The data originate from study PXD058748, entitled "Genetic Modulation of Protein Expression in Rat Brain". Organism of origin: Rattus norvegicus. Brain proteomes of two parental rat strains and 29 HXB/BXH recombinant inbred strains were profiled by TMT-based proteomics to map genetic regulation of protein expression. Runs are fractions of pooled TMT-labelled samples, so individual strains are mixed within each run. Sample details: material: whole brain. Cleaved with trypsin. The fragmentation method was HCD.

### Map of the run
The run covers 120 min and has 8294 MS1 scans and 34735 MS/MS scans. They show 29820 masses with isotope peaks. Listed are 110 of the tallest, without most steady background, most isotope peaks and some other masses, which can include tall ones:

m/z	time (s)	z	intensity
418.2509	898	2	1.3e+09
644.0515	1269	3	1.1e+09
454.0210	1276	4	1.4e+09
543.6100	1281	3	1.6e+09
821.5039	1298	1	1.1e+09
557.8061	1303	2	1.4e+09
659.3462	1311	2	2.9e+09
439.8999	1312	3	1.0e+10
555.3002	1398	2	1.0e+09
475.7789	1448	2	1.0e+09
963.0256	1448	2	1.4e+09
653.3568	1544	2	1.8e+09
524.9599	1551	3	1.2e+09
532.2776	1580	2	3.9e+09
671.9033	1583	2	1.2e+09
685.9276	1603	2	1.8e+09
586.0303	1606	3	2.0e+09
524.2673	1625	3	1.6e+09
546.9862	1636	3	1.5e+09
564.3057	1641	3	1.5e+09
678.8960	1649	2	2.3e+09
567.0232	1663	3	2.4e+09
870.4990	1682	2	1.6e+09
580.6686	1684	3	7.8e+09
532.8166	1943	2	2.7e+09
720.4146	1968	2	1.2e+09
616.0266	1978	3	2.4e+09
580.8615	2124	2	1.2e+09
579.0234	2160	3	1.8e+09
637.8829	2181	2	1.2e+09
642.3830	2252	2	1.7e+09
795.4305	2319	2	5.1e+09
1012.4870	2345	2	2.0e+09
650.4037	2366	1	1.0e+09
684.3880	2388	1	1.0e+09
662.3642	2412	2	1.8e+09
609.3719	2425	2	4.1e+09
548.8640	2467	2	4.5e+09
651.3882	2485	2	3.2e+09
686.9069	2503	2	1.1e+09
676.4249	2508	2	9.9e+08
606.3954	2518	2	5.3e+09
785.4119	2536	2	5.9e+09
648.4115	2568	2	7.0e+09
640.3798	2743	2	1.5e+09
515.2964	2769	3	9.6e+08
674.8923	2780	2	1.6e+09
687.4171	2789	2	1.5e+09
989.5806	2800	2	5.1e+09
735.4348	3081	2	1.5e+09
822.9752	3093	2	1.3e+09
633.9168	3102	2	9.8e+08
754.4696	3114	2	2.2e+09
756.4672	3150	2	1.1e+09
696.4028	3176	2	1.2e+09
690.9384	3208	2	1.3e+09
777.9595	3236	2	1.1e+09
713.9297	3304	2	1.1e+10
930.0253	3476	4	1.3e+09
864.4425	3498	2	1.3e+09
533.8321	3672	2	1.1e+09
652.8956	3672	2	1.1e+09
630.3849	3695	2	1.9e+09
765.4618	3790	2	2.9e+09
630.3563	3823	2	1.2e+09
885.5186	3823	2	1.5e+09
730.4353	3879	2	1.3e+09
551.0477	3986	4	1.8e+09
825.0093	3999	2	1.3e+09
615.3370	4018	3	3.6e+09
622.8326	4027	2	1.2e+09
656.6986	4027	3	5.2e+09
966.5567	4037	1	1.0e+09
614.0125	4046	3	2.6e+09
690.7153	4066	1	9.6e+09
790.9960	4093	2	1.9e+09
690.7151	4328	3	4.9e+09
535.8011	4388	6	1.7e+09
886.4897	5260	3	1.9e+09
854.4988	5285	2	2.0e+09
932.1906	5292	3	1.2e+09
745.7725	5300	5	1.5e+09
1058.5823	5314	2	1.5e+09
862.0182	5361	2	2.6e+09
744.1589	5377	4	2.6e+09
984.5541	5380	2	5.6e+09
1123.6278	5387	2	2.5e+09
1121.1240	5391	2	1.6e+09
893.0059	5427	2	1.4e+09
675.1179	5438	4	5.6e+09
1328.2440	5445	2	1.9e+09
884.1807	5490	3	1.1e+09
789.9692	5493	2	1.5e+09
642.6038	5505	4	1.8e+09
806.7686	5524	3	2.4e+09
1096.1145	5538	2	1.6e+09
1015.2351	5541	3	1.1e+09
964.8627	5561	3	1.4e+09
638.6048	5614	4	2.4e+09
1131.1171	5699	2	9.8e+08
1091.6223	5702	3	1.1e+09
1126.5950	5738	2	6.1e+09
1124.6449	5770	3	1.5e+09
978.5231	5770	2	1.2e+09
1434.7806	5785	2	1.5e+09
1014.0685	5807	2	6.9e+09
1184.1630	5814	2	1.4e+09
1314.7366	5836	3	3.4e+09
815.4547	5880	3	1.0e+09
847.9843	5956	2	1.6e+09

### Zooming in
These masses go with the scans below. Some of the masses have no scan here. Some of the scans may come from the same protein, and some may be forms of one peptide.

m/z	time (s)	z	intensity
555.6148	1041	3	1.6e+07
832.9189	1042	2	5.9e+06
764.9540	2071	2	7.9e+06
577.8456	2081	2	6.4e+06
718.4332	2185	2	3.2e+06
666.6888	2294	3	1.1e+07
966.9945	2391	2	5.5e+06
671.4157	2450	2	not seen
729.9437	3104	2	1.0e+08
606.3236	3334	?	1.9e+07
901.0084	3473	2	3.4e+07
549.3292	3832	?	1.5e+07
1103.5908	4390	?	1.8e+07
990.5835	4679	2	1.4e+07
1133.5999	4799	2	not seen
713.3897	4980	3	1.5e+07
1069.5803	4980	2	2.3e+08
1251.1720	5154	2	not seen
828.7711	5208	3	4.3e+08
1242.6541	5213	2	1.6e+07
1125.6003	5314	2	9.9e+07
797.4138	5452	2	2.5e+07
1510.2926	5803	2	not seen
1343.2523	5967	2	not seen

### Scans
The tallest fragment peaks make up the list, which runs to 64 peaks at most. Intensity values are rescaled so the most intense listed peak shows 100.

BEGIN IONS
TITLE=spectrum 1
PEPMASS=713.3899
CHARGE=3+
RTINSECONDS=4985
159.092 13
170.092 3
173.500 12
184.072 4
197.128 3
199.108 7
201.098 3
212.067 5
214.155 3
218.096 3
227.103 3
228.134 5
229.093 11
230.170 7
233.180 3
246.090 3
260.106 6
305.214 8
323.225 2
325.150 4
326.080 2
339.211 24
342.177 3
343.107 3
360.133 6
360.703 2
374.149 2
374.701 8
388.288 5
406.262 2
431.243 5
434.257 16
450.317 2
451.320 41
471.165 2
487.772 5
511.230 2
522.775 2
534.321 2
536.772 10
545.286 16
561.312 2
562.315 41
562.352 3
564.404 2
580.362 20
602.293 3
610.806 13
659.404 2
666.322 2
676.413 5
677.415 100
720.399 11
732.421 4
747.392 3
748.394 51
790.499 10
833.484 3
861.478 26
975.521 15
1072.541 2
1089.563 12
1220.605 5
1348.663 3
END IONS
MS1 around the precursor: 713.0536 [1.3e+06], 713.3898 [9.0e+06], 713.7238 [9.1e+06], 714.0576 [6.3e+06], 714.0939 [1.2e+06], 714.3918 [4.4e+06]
Identified fragments:
159.092: Imm-W
199.108: int PE-CO
201.098: int NN-CO
218.096: int NM-CO
227.103: int PE
228.134: int LN
229.093: int NN
246.090: int NM
260.106: int MQ
305.214: whole tag
339.211: y3++
342.177: int LNN
360.133: int NNM
374.149: int NMQ
406.262: a1
434.257: b1
451.320: y1
534.321: a2
545.286: b2-NH3
562.315: b2
562.352: y2-H2O
580.362: y2
659.404: y3-H2O
677.415: y3
720.399: a3
748.394: b3
790.499: y4
833.484: a4
861.478: b4
975.521: b5
1072.541: b6-NH3
1089.563: b6
1220.605: b7
1348.663: b8
Candidate: [+304.2071]-EQWLNNMQIPEK[+304.2071] - secure

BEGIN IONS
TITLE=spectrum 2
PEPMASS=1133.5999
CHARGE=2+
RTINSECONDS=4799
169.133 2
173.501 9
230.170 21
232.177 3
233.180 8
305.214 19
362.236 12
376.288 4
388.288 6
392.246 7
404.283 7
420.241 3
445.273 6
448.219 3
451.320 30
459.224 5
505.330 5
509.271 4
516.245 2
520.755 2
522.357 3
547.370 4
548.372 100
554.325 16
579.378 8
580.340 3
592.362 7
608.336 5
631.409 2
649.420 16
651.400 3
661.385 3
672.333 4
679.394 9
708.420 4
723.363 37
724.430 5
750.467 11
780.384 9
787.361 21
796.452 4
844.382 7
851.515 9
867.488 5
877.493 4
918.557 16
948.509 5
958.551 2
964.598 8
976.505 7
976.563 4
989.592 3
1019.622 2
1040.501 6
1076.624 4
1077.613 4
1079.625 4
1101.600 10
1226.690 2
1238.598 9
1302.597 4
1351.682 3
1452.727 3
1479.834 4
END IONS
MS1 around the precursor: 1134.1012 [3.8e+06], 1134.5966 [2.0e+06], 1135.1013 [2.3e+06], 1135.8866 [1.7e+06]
Identified fragments:
305.214: whole tag
362.236: b1
445.273: b2-CH4SO
451.320: y1
459.224: int PVFD
509.271: b2
548.372: y2
608.336: b3-CH4SO
631.409: y3-H2O
649.420: y3
672.333: b3
723.363: b4-CH4SO
750.467: y4
780.384: b5-CH4SO
787.361: b4
844.382: b5
851.515: y5
964.598: y6
976.505: b7-CH4SO
1040.501: b7
1079.625: y7
1101.600: precursor-CH4SO++
1226.690: y8
1238.598: b9-CH4SO
1302.597: b9
1351.682: b10-CH4SO
1452.727: b11-CH4SO
1479.834: y11
Candidate: [+304.2071]-GM[+15.9949]YDGPVFDLTTTPK[+304.2071] - secure
Likely co-fragmented peptide: [+304.2071]-SLSSPTVTLSAPLEGAK[+304.2071], 2+, precursor 1133.66. Ions: b2 505.330, y2 522.357, y3 579.378, b3 592.362, b4 679.394, y4 708.420, b6 877.493, y6 918.557, b7 976.563, y7 989.592, y8 1076.624, b8 1077.613

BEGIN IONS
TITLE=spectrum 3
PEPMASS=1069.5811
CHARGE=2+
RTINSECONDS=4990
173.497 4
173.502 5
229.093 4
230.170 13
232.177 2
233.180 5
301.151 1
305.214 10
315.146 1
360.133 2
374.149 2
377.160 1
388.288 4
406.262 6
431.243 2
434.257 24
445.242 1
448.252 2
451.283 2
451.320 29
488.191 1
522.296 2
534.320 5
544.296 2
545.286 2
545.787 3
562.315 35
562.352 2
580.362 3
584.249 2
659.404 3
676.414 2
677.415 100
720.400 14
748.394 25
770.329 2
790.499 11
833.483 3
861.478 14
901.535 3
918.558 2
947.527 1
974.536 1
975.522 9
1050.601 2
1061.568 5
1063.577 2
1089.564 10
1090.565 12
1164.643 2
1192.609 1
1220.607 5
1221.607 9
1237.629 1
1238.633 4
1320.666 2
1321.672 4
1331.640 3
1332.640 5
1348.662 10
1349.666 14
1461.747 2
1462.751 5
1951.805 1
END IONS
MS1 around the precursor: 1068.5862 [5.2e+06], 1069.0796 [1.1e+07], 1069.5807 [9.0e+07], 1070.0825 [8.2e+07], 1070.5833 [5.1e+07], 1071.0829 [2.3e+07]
Same neutral mass as scan 1, at another charge and at about the same time. Shared peaks include that scan's b5, b6, b7, b8, y1, y2, y3 and y4.
Identified fragments:
229.093: int NN
305.214: whole tag
315.146: int QW
360.133: int NNM
374.149: int NMQ
406.262: a1
434.257: b1
451.320: y1
488.191: int NNMQ
534.320: a2
545.286: b2-NH3
562.315: b2
562.352: y2-H2O
580.362: y2
659.404: y3-H2O
677.415: y3
720.400: a3
748.394: b3
790.499: y4
833.483: a4
861.478: b4
901.535: y5-NH3
918.558: y5
947.527: a5
975.522: b5
1061.568: a6
1089.564: b6
1090.565: b6 13C
1192.609: a7
1220.607: b7
1320.666: a8
1321.672: a8 13C
1331.640: b8-NH3
1332.640: b8-NH3 13C
1348.662: b8
1349.666: b8 13C
1461.747: b9
Candidate: [+304.2071]-EQWLNNMQIPEK[+304.2071] - secure

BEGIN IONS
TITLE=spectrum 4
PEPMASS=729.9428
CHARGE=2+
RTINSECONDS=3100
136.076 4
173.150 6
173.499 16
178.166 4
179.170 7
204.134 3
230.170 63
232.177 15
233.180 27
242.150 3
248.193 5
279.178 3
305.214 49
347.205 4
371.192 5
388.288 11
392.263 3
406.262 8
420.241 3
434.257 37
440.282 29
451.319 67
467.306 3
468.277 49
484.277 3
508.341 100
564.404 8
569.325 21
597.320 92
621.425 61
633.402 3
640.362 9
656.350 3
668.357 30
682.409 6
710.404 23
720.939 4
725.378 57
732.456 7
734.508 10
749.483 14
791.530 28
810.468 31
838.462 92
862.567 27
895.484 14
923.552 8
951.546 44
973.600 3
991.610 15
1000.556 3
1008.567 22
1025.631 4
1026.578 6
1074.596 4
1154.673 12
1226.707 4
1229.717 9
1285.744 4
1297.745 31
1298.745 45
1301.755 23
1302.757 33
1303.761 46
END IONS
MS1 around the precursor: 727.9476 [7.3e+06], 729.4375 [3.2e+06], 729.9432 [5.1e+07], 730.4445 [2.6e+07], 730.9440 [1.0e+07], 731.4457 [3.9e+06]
Identified fragments:
136.076: Imm-Y
305.214: whole tag
406.262: a1
434.257: b1
451.319: y1
564.404: y2
569.325: a2
597.320: b2
621.425: y3
682.409: a3
710.404: b3
720.939: precursor-H2O++
732.456: y4-NH3
749.483: y4
810.468: a4
838.462: b4
862.567: y5
895.484: b5
1008.567: b6
1025.631: y6
Candidate: [+304.2071]-EYIQGLK[+304.2071] - probable

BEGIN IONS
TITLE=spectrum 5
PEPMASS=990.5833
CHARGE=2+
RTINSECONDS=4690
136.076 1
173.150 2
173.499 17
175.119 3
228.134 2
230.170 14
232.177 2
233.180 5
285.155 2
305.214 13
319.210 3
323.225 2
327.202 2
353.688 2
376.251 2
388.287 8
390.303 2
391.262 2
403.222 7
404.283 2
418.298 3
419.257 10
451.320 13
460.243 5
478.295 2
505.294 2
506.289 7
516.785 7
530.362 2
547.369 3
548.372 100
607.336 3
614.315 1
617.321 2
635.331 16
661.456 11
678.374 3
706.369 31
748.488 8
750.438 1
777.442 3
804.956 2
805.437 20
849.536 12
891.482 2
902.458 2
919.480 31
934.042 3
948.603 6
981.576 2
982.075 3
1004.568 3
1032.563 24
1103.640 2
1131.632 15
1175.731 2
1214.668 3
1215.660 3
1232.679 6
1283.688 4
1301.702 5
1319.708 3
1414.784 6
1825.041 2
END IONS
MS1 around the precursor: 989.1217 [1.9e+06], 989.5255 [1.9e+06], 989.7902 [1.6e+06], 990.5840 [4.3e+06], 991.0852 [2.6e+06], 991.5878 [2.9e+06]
Identified fragments:
228.134: int NL
285.155: int AVN
305.214: whole tag
327.202: int VNL
391.262: a1
419.257: b1
451.320: y1
478.295: a2
506.289: b2
530.362: y2-H2O
548.372: y2
607.336: a3
617.321: b3-H2O
635.331: b3
661.456: y3
678.374: a4
706.369: b4
748.488: y4
777.442: a5
805.437: b5
849.536: y5
891.482: a6
902.458: b6-NH3
919.480: b6
948.603: y6
981.576: precursor-H2O++
982.075: precursor-NH3++
1004.568: a7
1032.563: b7
1103.640: a8
1131.632: b8
1175.731: y8
1214.668: b9-H2O
1215.660: b9-NH3
1232.679: b9
1301.702: b10-H2O
1319.708: b10
1414.784: b11-H2O
Candidate: [+304.2071]-NSEAVNLVTSLPK[+304.2071] - secure

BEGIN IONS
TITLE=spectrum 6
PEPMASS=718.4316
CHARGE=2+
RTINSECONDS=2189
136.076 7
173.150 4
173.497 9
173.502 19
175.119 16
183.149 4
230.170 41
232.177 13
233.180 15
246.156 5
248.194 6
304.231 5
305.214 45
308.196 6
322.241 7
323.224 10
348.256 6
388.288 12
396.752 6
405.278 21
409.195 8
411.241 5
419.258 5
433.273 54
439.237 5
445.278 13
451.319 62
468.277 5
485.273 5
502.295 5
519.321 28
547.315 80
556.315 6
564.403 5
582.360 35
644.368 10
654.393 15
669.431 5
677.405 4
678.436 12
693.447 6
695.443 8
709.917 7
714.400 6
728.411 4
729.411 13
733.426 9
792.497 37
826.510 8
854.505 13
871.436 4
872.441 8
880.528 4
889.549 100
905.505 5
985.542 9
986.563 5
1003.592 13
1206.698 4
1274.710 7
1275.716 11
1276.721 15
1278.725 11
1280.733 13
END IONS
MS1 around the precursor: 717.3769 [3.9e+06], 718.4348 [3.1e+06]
Identified fragments:
305.214: whole tag
308.196: int PPI
396.752: y4++
405.278: a1
433.273: b1
439.237: int PPIM
445.278: y5++
451.319: y1
502.295: y6++
519.321: a2
547.315: b2
582.360: y2
644.368: b3
695.443: y3
709.917: precursor-NH3++
792.497: y4
826.510: a5
854.505: b5
889.549: y5
985.542: b6
986.563: y6-NH3
1003.592: y6
Candidate: [+304.2071]-QNPPIMK[+304.2071] - secure

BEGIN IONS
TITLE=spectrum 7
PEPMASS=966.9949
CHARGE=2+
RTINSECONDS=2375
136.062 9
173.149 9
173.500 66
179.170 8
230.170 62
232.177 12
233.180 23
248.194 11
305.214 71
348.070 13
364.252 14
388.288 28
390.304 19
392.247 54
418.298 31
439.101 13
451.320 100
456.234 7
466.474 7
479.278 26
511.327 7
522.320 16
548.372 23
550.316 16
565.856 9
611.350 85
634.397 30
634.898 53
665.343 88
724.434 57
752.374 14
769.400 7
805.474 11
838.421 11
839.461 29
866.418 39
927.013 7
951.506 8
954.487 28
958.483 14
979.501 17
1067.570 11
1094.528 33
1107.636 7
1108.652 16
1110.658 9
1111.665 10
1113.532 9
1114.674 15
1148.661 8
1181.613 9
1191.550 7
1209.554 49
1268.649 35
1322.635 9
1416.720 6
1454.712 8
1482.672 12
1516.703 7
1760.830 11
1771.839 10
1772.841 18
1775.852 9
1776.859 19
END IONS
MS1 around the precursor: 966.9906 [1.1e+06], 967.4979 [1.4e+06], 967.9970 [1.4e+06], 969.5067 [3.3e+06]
Identified fragments:
305.214: whole tag
364.252: a1
392.247: b1
451.320: y1
479.278: b2
522.320: a3
550.316: b3
611.350: y2
665.343: b4
724.434: y3
752.374: b5
838.421: a6
839.461: y4
866.418: b6
951.506: a7
954.487: y5
958.483: precursor-NH3++
979.501: b7
1067.570: y6
1094.528: b8
1181.613: y7
1191.550: b9-H2O
1209.554: b9
1268.649: y8
1322.635: b10
1454.712: y10
1482.672: b11
Candidate: [+304.2071]-SSADSNLDDIC[+57.0215]K[+304.2071] - secure

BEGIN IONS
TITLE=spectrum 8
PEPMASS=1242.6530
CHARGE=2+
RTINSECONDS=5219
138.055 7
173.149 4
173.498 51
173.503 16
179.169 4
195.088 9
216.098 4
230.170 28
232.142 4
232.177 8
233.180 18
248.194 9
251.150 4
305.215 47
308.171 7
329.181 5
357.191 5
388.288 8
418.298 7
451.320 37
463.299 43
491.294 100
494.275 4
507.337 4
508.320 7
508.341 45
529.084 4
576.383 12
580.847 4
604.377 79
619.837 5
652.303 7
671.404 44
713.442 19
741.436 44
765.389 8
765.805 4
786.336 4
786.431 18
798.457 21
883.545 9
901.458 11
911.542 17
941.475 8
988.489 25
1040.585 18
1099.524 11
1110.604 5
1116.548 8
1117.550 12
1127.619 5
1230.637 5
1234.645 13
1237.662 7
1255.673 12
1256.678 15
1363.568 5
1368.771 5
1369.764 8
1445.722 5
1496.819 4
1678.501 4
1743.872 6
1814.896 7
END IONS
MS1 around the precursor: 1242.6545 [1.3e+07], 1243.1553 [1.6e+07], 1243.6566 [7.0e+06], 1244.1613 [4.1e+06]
Identified fragments:
195.088: int HG
216.098: int SQ
251.150: int LH
305.215: whole tag
308.171: int LHG
329.181: int SQI
451.320: y1
463.299: a1
491.294: b1
508.341: y2
576.383: a2
604.377: b2
671.404: y3
713.442: a3
741.436: b3
786.431: y4
798.457: b4
883.545: a5
901.458: y5
911.542: b5
988.489: y6
1040.585: b6
1099.524: y7-NH3
1116.548: y7
1127.619: b7
1237.662: b8-H2O
1255.673: b8
1256.678: b8 13C
1368.771: b9
1369.764: b9 13C
1496.819: b10
1743.872: y13
Candidate: [+304.2071]-WLHGLESQIQSDDYGK[+304.2071] - secure

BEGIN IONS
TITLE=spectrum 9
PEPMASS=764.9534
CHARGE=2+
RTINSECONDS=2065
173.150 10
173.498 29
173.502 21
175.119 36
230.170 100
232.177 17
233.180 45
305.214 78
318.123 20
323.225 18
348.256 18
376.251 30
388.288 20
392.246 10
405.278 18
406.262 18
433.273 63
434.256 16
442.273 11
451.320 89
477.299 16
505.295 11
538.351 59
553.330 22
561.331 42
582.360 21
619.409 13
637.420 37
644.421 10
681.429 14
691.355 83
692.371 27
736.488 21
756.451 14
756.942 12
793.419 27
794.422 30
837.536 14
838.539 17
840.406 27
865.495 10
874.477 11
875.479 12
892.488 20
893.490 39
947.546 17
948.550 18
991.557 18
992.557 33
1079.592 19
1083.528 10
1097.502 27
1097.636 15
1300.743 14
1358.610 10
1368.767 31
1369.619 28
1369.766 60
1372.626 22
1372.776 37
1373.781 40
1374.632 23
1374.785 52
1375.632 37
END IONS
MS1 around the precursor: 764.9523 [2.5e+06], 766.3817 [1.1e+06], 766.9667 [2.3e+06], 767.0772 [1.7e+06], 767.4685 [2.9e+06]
Identified fragments:
305.214: whole tag
405.278: a1
433.273: b1
451.320: y1
538.351: y2
561.331: b2
619.409: y3-H2O
637.420: y3
692.371: b3
736.488: y4
793.419: b4
837.536: y5
874.477: b5-H2O
875.479: b5-H2O 13C
892.488: b5
991.557: b6
Candidate: [+304.2071]-QQMTVVSK[+304.2071] - secure

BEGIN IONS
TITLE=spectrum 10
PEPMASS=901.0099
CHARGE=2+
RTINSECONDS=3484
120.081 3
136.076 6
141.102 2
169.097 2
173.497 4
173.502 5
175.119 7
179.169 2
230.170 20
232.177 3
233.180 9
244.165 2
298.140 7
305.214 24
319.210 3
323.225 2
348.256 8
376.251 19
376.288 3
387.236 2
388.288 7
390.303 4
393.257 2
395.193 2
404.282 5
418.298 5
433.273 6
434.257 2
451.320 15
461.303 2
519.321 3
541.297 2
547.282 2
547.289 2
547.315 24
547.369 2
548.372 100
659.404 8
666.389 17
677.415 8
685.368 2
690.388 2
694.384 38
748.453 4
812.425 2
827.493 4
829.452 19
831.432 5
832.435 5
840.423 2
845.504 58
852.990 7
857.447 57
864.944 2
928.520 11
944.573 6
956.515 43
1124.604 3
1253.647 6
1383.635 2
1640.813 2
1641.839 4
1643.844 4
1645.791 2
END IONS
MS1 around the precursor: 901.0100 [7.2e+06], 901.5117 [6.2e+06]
Identified fragments:
120.081: Imm-F
136.076: Imm-Y
141.102: int PA-CO
169.097: int PA
298.140: int PAE
305.214: whole tag
348.256: a1
376.251: b1
395.193: int PAEP
433.273: b2
451.320: y1
519.321: a3
547.315: b3
548.372: y2
659.404: y3-H2O
666.389: a4
677.415: y3
694.384: b4
748.453: y4
827.493: y5-H2O
829.452: a5
840.423: b5-NH3
845.504: y5
857.447: b5
928.520: a6
944.573: y6
956.515: b6
1124.604: b8
1253.647: b9
Candidate: [+304.2071]-AGNFYVPAEPK[+304.2071] - secure

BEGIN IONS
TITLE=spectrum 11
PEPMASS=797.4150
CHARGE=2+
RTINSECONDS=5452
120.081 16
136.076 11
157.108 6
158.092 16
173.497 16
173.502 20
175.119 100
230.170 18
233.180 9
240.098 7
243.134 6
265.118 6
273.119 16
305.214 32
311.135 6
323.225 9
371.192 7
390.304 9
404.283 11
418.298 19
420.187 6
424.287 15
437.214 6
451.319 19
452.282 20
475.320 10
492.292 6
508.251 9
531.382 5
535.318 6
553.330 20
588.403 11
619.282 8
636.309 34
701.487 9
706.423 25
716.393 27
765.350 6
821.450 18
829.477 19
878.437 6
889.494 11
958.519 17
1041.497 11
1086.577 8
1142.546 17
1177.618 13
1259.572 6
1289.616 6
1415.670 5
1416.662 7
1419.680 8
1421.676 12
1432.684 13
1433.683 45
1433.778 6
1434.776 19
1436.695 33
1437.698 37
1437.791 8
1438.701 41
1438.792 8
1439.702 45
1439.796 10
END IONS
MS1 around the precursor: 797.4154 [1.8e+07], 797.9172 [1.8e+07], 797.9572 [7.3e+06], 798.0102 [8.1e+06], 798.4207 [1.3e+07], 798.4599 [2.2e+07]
Identified fragments:
120.081: Imm-F
136.076: Imm-Y
157.108: y1-H2O
158.092: y1-NH3
175.119: y1
273.119: y2-NH3
305.214: whole tag
371.192: int LEQ
420.187: y3-NH3
424.287: a1
437.214: y3
452.282: b1
508.251: y4
535.318: b2-H2O
553.330: b2
619.282: y5-NH3
636.309: y5
716.393: b3
765.350: y6
829.477: b4
878.437: y7
958.519: b5
1041.497: y8
1086.577: b6
1142.546: y9
Candidate: [+304.2071]-FTYLEQAFDR - secure
Likely co-fragmented peptide: [+304.2071]-LLQDDITFGLR, 2+, precursor 797.96. Ions: y4 492.292, b2 531.382, y6 706.423, y7 821.450, b5 889.494, y10 1177.618

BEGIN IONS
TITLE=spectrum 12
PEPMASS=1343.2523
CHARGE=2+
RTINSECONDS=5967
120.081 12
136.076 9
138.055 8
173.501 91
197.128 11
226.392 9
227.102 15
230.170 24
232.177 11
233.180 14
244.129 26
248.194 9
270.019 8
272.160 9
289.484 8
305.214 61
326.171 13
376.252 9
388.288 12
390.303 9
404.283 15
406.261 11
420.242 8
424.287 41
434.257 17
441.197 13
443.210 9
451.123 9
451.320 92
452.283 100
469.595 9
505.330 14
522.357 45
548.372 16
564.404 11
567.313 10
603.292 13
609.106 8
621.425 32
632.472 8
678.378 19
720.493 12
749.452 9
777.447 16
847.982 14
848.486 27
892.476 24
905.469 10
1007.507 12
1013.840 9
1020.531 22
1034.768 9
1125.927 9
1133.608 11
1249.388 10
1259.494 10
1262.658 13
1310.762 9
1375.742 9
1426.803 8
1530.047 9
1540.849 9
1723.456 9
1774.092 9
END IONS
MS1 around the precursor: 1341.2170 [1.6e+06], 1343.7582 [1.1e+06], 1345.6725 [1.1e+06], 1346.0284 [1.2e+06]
Identified fragments:
120.081: Imm-F
227.102: int PE
305.214: whole tag
326.171: int PEV
424.287: a1
441.197: int PEVD
451.320: y1
452.283: b1
505.330: y2-NH3
522.357: y2
621.425: y3
678.378: b3
720.493: y4
749.452: a4
777.447: b4
892.476: b5
1020.531: b6
1133.608: b7
1262.658: b8
1310.762: y9
1375.742: b9
Candidate: [+304.2071]-FPEVDQLEIIESFNVVAK[+304.2071] - secure

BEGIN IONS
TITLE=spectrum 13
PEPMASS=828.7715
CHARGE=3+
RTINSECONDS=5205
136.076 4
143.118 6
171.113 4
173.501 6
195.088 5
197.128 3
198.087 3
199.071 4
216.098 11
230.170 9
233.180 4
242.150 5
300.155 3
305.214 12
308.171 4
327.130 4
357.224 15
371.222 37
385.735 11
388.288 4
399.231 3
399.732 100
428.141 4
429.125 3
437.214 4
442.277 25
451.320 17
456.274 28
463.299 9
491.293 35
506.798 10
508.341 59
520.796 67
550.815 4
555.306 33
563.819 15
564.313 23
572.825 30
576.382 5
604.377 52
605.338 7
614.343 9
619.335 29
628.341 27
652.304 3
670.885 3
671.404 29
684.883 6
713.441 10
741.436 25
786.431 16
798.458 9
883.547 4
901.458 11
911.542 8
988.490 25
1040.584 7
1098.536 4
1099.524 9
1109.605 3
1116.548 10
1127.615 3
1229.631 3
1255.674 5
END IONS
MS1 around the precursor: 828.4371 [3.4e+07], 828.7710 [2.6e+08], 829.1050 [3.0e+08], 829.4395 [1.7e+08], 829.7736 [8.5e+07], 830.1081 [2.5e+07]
Same neutral mass as scan 8, at another charge and at about the same time. Shared peaks include scan 8's b8, y1, y2, y3, y4, y5, y6 and y7.
Identified fragments:
136.076: Imm-Y
143.118: int GL-CO
171.113: int GL
195.088: int HG
198.087: int SQ-H2O
216.098: int SQ
242.150: int QI
300.155: int GLE
305.214: whole tag
308.171: int LHG
371.222: b3++
399.732: b4++
437.214: int HGLE
451.320: y1
456.274: b5++
463.299: a1
491.293: b1
508.341: y2
520.796: b6++
555.306: b7-H2O++
564.313: b7++
576.382: a2
604.377: b2
619.335: b8-H2O++
628.341: b8++
671.404: y3
684.883: b9++
713.441: a3
741.436: b3
786.431: y4
798.458: b4
883.547: a5
901.458: y5
911.542: b5
988.490: y6
1040.584: b6
1098.536: y7-H2O
1099.524: y7-NH3
1109.605: b7-H2O
1116.548: y7
1127.615: b7
1229.631: y8
1255.674: b8
Candidate: [+304.2071]-WLHGLESQIQSDDYGK[+304.2071] - secure

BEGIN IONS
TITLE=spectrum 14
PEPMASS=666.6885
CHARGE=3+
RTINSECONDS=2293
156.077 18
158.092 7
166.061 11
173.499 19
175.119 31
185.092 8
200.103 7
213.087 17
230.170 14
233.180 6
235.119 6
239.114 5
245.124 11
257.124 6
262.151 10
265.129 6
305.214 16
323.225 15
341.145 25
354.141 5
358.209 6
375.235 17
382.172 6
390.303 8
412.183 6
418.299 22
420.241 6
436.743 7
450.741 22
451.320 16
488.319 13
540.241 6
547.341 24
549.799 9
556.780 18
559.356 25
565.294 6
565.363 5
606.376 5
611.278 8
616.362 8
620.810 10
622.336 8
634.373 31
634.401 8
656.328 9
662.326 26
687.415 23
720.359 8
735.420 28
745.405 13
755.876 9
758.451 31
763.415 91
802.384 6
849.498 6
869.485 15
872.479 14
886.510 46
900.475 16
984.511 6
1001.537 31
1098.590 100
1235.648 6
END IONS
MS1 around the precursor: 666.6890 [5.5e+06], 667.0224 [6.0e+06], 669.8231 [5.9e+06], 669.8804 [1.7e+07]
Identified fragments:
158.092: y1-NH3
175.119: y1
185.092: int PD-CO
200.103: int QA
213.087: int PD
235.119: int HP
245.124: y2-NH3
262.151: y2
305.214: whole tag
341.145: int PDQ
354.141: int SEH
358.209: y3-NH3
375.235: y3
390.303: a1
412.183: int PDQA
418.299: b1
450.741: b5++
488.319: y4
540.241: int PDQAQ
547.341: b2
549.799: y10++
556.780: b7++
559.356: y5
606.376: a3
611.278: int PDQAQA
616.362: b3-H2O
620.810: b8++
634.373: b3
656.328: b9++
687.415: y6
720.359: b10++
735.420: a4
745.405: b4-H2O
755.876: b11++
758.451: y7
763.415: b4
869.485: y8-NH3
872.479: a5
886.510: y8
900.475: b5
984.511: y9-NH3
1001.537: y9
1098.590: y10
1235.648: y11
Candidate: [+304.2071]-LESEHPDQAQAILSR - secure

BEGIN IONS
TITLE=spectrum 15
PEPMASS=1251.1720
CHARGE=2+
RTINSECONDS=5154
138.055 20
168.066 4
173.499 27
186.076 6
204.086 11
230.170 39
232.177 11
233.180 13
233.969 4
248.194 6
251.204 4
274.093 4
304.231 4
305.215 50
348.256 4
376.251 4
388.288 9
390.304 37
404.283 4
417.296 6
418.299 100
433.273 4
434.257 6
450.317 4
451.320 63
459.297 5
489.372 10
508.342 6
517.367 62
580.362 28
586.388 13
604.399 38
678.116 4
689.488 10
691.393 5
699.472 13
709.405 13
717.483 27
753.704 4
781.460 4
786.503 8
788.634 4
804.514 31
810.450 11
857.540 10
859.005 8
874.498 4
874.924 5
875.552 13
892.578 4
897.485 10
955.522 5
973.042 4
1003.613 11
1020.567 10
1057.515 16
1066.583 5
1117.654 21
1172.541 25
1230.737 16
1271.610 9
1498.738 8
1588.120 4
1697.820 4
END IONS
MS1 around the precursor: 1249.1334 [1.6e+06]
Identified fragments:
305.215: whole tag
390.304: a1
418.299: b1
451.320: y1
489.372: a2
517.367: b2
580.362: y2
586.388: b3-H2O
604.399: b3
689.488: a4
691.393: y3-H2O
699.472: b4-H2O
709.405: y3
717.483: b4
786.503: b5-H2O
804.514: b5
810.450: y4
857.540: b6-H2O
875.552: b6
897.485: y5
1003.613: b7
1057.515: y6
1117.654: b8
1172.541: y7
1230.737: b9
1271.610: y8
1498.738: y10
1697.820: y12
Candidate: [+304.2071]-LVSLSAQNLVDC[+57.0215]STEEK[+304.2071] - secure

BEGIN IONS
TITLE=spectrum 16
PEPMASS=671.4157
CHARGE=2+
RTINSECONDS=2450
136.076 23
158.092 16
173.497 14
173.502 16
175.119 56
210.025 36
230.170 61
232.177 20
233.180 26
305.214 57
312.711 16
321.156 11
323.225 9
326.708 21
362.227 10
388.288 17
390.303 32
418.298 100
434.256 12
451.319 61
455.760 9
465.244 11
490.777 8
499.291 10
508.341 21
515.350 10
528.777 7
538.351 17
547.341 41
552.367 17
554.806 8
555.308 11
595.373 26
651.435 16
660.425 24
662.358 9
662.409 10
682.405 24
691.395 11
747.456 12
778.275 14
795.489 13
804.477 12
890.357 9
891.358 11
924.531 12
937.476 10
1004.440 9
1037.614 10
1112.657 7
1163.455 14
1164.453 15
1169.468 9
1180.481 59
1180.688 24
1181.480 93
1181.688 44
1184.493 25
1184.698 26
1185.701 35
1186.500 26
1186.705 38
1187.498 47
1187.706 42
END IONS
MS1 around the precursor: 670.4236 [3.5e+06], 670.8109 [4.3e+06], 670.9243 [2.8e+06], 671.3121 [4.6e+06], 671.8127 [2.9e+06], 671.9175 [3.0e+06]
Identified fragments:
305.214: whole tag
390.303: a1
418.298: b1
451.319: y1
508.341: y2
547.341: b2
595.373: y3
660.425: b3
662.409: precursor-H2O++
682.405: y4
747.456: b4
795.489: y5
924.531: y6
Candidate: [+304.2071]-LEISSGK[+304.2071] - secure

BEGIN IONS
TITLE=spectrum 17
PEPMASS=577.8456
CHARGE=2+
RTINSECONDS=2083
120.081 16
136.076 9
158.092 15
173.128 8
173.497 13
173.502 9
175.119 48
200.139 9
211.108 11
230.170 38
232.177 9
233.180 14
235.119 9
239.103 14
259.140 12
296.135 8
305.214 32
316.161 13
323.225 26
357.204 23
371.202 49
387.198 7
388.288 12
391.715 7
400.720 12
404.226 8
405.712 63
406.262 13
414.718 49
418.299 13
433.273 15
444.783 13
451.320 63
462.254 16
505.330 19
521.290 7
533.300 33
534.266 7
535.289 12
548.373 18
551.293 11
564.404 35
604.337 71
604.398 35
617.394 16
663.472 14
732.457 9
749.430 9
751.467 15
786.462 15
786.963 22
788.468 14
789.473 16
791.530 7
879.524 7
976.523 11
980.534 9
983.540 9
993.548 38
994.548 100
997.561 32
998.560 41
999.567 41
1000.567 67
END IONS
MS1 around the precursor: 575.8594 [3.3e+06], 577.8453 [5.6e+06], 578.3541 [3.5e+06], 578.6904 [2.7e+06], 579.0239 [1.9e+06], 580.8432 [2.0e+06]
Identified fragments:
120.081: Imm-F
158.092: y1-NH3
175.119: y1
259.140: y2-NH3
305.214: whole tag
316.161: y3-NH3
387.198: y4-NH3
404.226: y4
406.262: b1
505.330: b2
534.266: y5-NH3
551.293: y5
604.398: b3
749.430: y7
751.467: b4
879.524: b6
Candidate: [+304.2071]-TVVFAGTR - secure

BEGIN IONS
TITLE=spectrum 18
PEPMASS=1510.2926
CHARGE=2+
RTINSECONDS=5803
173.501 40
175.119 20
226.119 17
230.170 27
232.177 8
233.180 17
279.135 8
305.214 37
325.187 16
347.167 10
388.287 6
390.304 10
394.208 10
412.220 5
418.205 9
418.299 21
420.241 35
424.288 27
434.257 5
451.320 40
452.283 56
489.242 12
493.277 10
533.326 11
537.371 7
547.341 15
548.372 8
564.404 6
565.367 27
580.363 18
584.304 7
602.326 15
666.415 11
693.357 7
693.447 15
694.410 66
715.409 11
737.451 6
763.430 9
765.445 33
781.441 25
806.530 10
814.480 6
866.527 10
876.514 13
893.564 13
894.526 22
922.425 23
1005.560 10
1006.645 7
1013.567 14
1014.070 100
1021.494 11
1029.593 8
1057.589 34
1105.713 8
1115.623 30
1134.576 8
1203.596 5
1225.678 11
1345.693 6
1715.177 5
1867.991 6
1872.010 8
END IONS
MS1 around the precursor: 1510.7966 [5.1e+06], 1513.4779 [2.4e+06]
Identified fragments:
175.119: y1
305.214: whole tag
347.167: y3
418.205: y4
424.288: a1
452.283: b1
489.242: y5
537.371: a2
565.367: b2
602.326: y6
666.415: a3
694.410: b3
715.409: y7
737.451: a4
765.445: b4
814.480: y8
1021.494: y20-NH3++
1115.623: y11
Candidate: [+304.2071]-FLEAPVSGNQQLSNDGMLVILAAGDR - probable

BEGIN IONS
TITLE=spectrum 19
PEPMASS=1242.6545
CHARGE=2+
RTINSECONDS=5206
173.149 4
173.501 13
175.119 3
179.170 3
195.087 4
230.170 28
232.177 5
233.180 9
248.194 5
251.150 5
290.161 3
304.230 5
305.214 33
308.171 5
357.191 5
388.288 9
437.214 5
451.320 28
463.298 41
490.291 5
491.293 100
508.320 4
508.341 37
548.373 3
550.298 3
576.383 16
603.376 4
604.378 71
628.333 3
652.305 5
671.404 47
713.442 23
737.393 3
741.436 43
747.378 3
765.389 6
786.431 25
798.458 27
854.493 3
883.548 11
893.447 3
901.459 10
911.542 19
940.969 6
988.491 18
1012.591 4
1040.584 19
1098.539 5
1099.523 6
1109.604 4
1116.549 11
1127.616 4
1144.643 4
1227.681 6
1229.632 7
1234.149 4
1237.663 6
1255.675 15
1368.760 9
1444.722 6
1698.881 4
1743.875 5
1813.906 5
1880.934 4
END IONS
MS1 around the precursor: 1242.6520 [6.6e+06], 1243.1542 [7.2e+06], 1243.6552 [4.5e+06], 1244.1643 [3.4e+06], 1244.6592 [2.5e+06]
Same neutral mass as scan 13, in a different charge state and at about the same time. Recurring here: scan 13's y1, y2, y3, y4, y5, y6, y7 and y8.
Identified fragments:
195.087: int HG
251.150: int LH
305.214: whole tag
308.171: int LHG
437.214: int HGLE
451.320: y1
463.298: a1
491.293: b1
508.341: y2
576.383: a2
604.378: b2
671.404: y3
713.442: a3
741.436: b3
786.431: y4
798.458: b4
883.548: a5
901.459: y5
911.542: b5
940.969: y14++
988.491: y6
1012.591: a6
1040.584: b6
1098.539: y7-H2O
1099.523: y7-NH3
1109.604: b7-H2O
1116.549: y7
1127.616: b7
1227.681: a8
1229.632: y8
1234.149: precursor-NH3++
1237.663: b8-H2O
1255.675: b8
1368.760: b9
1444.722: y10
1698.881: b12
1743.875: y13
1813.906: b13
1880.934: y14
Candidate: [+304.2071]-WLHGLESQIQSDDYGK[+304.2071] - secure

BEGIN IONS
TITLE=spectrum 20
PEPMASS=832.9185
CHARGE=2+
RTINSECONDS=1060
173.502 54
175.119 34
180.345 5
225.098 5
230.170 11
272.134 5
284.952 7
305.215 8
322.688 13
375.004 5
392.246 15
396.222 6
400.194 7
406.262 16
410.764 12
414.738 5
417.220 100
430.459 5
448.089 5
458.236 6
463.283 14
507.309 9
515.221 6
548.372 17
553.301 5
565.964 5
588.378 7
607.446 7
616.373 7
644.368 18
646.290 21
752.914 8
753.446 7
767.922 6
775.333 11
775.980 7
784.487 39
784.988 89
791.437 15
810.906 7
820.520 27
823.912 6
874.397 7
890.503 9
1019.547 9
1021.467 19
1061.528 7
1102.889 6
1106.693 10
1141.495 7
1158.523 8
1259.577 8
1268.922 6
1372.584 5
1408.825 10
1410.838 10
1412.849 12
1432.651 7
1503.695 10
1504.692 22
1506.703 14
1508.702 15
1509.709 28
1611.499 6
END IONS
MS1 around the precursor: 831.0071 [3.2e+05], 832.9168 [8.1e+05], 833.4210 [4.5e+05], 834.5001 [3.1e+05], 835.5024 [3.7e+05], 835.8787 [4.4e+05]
Identified fragments:
175.119: y1
272.134: y2-NH3
305.215: whole tag
400.194: y4-NH3
406.262: b1
417.220: y4
507.309: b2
515.221: y5-NH3
616.373: a3
644.368: b3
646.290: y7
775.333: y8
791.437: b4
823.912: precursor-H2O++
874.397: y9
890.503: b5
1019.547: b6
1021.467: y10
1141.495: y11-NH3
1158.523: y11
1259.577: y12
Candidate: [+304.2071]-TTHFVEGGDAGNR - secure

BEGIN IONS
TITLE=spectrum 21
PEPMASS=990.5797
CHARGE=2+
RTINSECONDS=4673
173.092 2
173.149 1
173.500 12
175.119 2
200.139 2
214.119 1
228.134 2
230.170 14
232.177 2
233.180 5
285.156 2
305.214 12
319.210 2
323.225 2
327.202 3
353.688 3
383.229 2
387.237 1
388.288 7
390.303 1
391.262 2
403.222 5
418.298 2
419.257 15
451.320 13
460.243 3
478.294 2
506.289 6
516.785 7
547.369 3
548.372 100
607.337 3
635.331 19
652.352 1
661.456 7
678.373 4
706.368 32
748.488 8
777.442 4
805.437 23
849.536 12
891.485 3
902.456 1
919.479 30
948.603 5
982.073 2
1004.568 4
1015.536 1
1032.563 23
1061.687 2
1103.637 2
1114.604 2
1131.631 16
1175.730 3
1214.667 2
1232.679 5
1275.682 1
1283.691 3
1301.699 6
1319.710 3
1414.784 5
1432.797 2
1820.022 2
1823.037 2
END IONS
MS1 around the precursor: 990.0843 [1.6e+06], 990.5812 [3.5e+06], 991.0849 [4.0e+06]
The same precursor as scan 5 and at about the same time. Recurring here: scan 5's b10, y1, y2, y3, y4, y5, y6 and y8.
Identified fragments:
200.139: int NL-CO
214.119: int VN
228.134: int NL
285.156: int AVN
305.214: whole tag
327.202: int VNL
391.262: a1
419.257: b1
451.320: y1
478.294: a2
506.289: b2
548.372: y2
607.337: a3
635.331: b3
661.456: y3
678.373: a4
706.368: b4
748.488: y4
777.442: a5
805.437: b5
849.536: y5
891.485: a6
902.456: b6-NH3
919.479: b6
948.603: y6
982.073: precursor-NH3++
1004.568: a7
1015.536: b7-NH3
1032.563: b7
1061.687: y7
1103.637: a8
1114.604: b8-NH3
1131.631: b8
1175.730: y8
1214.667: b9-H2O
1232.679: b9
1301.699: b10-H2O
1319.710: b10
1414.784: b11-H2O
1432.797: b11
Candidate: [+304.2071]-NSEAVNLVTSLPK[+304.2071] - secure

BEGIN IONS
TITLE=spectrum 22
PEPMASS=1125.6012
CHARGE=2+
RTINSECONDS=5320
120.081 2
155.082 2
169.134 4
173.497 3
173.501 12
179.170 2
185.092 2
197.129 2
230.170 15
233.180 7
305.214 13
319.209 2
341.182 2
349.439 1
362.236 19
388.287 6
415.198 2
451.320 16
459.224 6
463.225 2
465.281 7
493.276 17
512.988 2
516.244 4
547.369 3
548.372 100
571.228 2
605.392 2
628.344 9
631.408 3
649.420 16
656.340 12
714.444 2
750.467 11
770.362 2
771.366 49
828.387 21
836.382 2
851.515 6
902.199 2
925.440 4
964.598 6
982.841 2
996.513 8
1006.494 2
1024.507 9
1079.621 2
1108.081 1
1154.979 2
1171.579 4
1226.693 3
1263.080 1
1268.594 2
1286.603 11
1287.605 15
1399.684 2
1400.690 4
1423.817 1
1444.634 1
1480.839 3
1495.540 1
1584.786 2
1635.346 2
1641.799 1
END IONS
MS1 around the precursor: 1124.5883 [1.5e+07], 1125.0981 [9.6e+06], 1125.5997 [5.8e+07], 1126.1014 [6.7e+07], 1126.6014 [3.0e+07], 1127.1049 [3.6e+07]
Relative to scan 2, the neutral mass is about 16.00 Da lighter. Shared peaks include that scan's y1, y2, y3, y4, y5, y6, y7 and y8. Moved by the same mass: scan 2's b2 to 493.276, b3 to 656.340, b4 to 771.366, b5 to 828.387, b7 to 1024.507.
Identified fragments:
120.081: Imm-F
155.082: int GP
169.134: int PV-CO
197.129: int PV
305.214: whole tag
362.236: b1
451.320: y1
459.224: int PVFD
465.281: a2
493.276: b2
548.372: y2
628.344: a3
631.408: y3-H2O
649.420: y3
656.340: b3
750.467: y4
771.366: b4
828.387: b5
851.515: y5
925.440: b6
964.598: y6
996.513: a7
1006.494: b7-H2O
1024.507: b7
1079.621: y7
1171.579: b8
1226.693: y8
1268.594: b9-H2O
1286.603: b9
1287.605: b9 13C
1399.684: b10
Candidate: [+304.2071]-GMYDGPVFDLTTTPK[+304.2071] - secure

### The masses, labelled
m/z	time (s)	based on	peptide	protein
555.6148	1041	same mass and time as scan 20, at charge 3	[+304.2071]-TTHFVEGGDAGNR	Rpl7
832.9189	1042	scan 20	[+304.2071]-TTHFVEGGDAGNR	Rpl7
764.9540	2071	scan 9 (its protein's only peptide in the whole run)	[+304.2071]-QQMTVVSK[+304.2071]	Amt (rests on one peptide)
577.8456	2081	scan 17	[+304.2071]-TVVFAGTR	Plxna1
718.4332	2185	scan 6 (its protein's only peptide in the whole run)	[+304.2071]-QNPPIMK[+304.2071]	Slc41a3 (rests on one peptide)
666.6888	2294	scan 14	[+304.2071]-LESEHPDQAQAILSR	Sptbn1
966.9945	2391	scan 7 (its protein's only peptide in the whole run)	[+304.2071]-SSADSNLDDIC[+57.0215]K[+304.2071]	Washc5 (rests on one peptide)
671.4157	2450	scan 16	[+304.2071]-LEISSGK[+304.2071]	Pnpt1
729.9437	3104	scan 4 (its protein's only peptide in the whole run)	[+304.2071]-EYIQGLK[+304.2071]	Retsat (rests on one peptide)
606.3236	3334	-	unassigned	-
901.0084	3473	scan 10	[+304.2071]-AGNFYVPAEPK[+304.2071]	Rpl7
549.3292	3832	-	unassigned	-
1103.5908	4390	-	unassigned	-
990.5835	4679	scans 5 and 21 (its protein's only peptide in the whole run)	[+304.2071]-NSEAVNLVTSLPK[+304.2071]	Mrpl27 (rests on one peptide)
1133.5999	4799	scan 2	[+304.2071]-GM[+15.9949]YDGPVFDLTTTPK[+304.2071]	Dpysl3 (or a close relative)
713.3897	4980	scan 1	[+304.2071]-EQWLNNMQIPEK[+304.2071]	Sptbn1
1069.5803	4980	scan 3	[+304.2071]-EQWLNNMQIPEK[+304.2071]	Sptbn1
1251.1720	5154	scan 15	[+304.2071]-LVSLSAQNLVDC[+57.0215]STEEK[+304.2071]	Ctss
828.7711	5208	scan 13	[+304.2071]-WLHGLESQIQSDDYGK[+304.2071]	Sptbn1
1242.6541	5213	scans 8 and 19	[+304.2071]-WLHGLESQIQSDDYGK[+304.2071]	Sptbn1
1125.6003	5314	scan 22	[+304.2071]-GMYDGPVFDLTTTPK[+304.2071]	Dpysl3 (or a close relative)
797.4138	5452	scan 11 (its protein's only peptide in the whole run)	[+304.2071]-FTYLEQAFDR	Kctd8 (rests on one peptide)
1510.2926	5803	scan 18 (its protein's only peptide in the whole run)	[+304.2071]-FLEAPVSGNQQLSNDGMLVILAAGDR	Glyr1 (rests on one peptide)
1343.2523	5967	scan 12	[+304.2071]-FPEVDQLEIIESFNVVAK[+304.2071]	Pnpt1

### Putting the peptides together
- Scans 1, 3, 8, 13, 14 and 19: 3 peptides of Spectrin beta chain (Sptbn1, A6JQC5). These scans cover residues 869-880, 1022-1036 and 1395-1410 of its 2363 residues.
- Scans 10 and 20: 2 peptides of Large ribosomal subunit protein uL30 (Rpl7, P05426). These scans cover residues 90-100 and 236-248 of its 260 residues.
- Scans 12 and 16: 2 peptides of Polyribonucleotide nucleotidyltransferase 1, mitochondrial (Pnpt1, G3V6G7). These scans cover residues 56-62 and 328-345 of its 784 residues.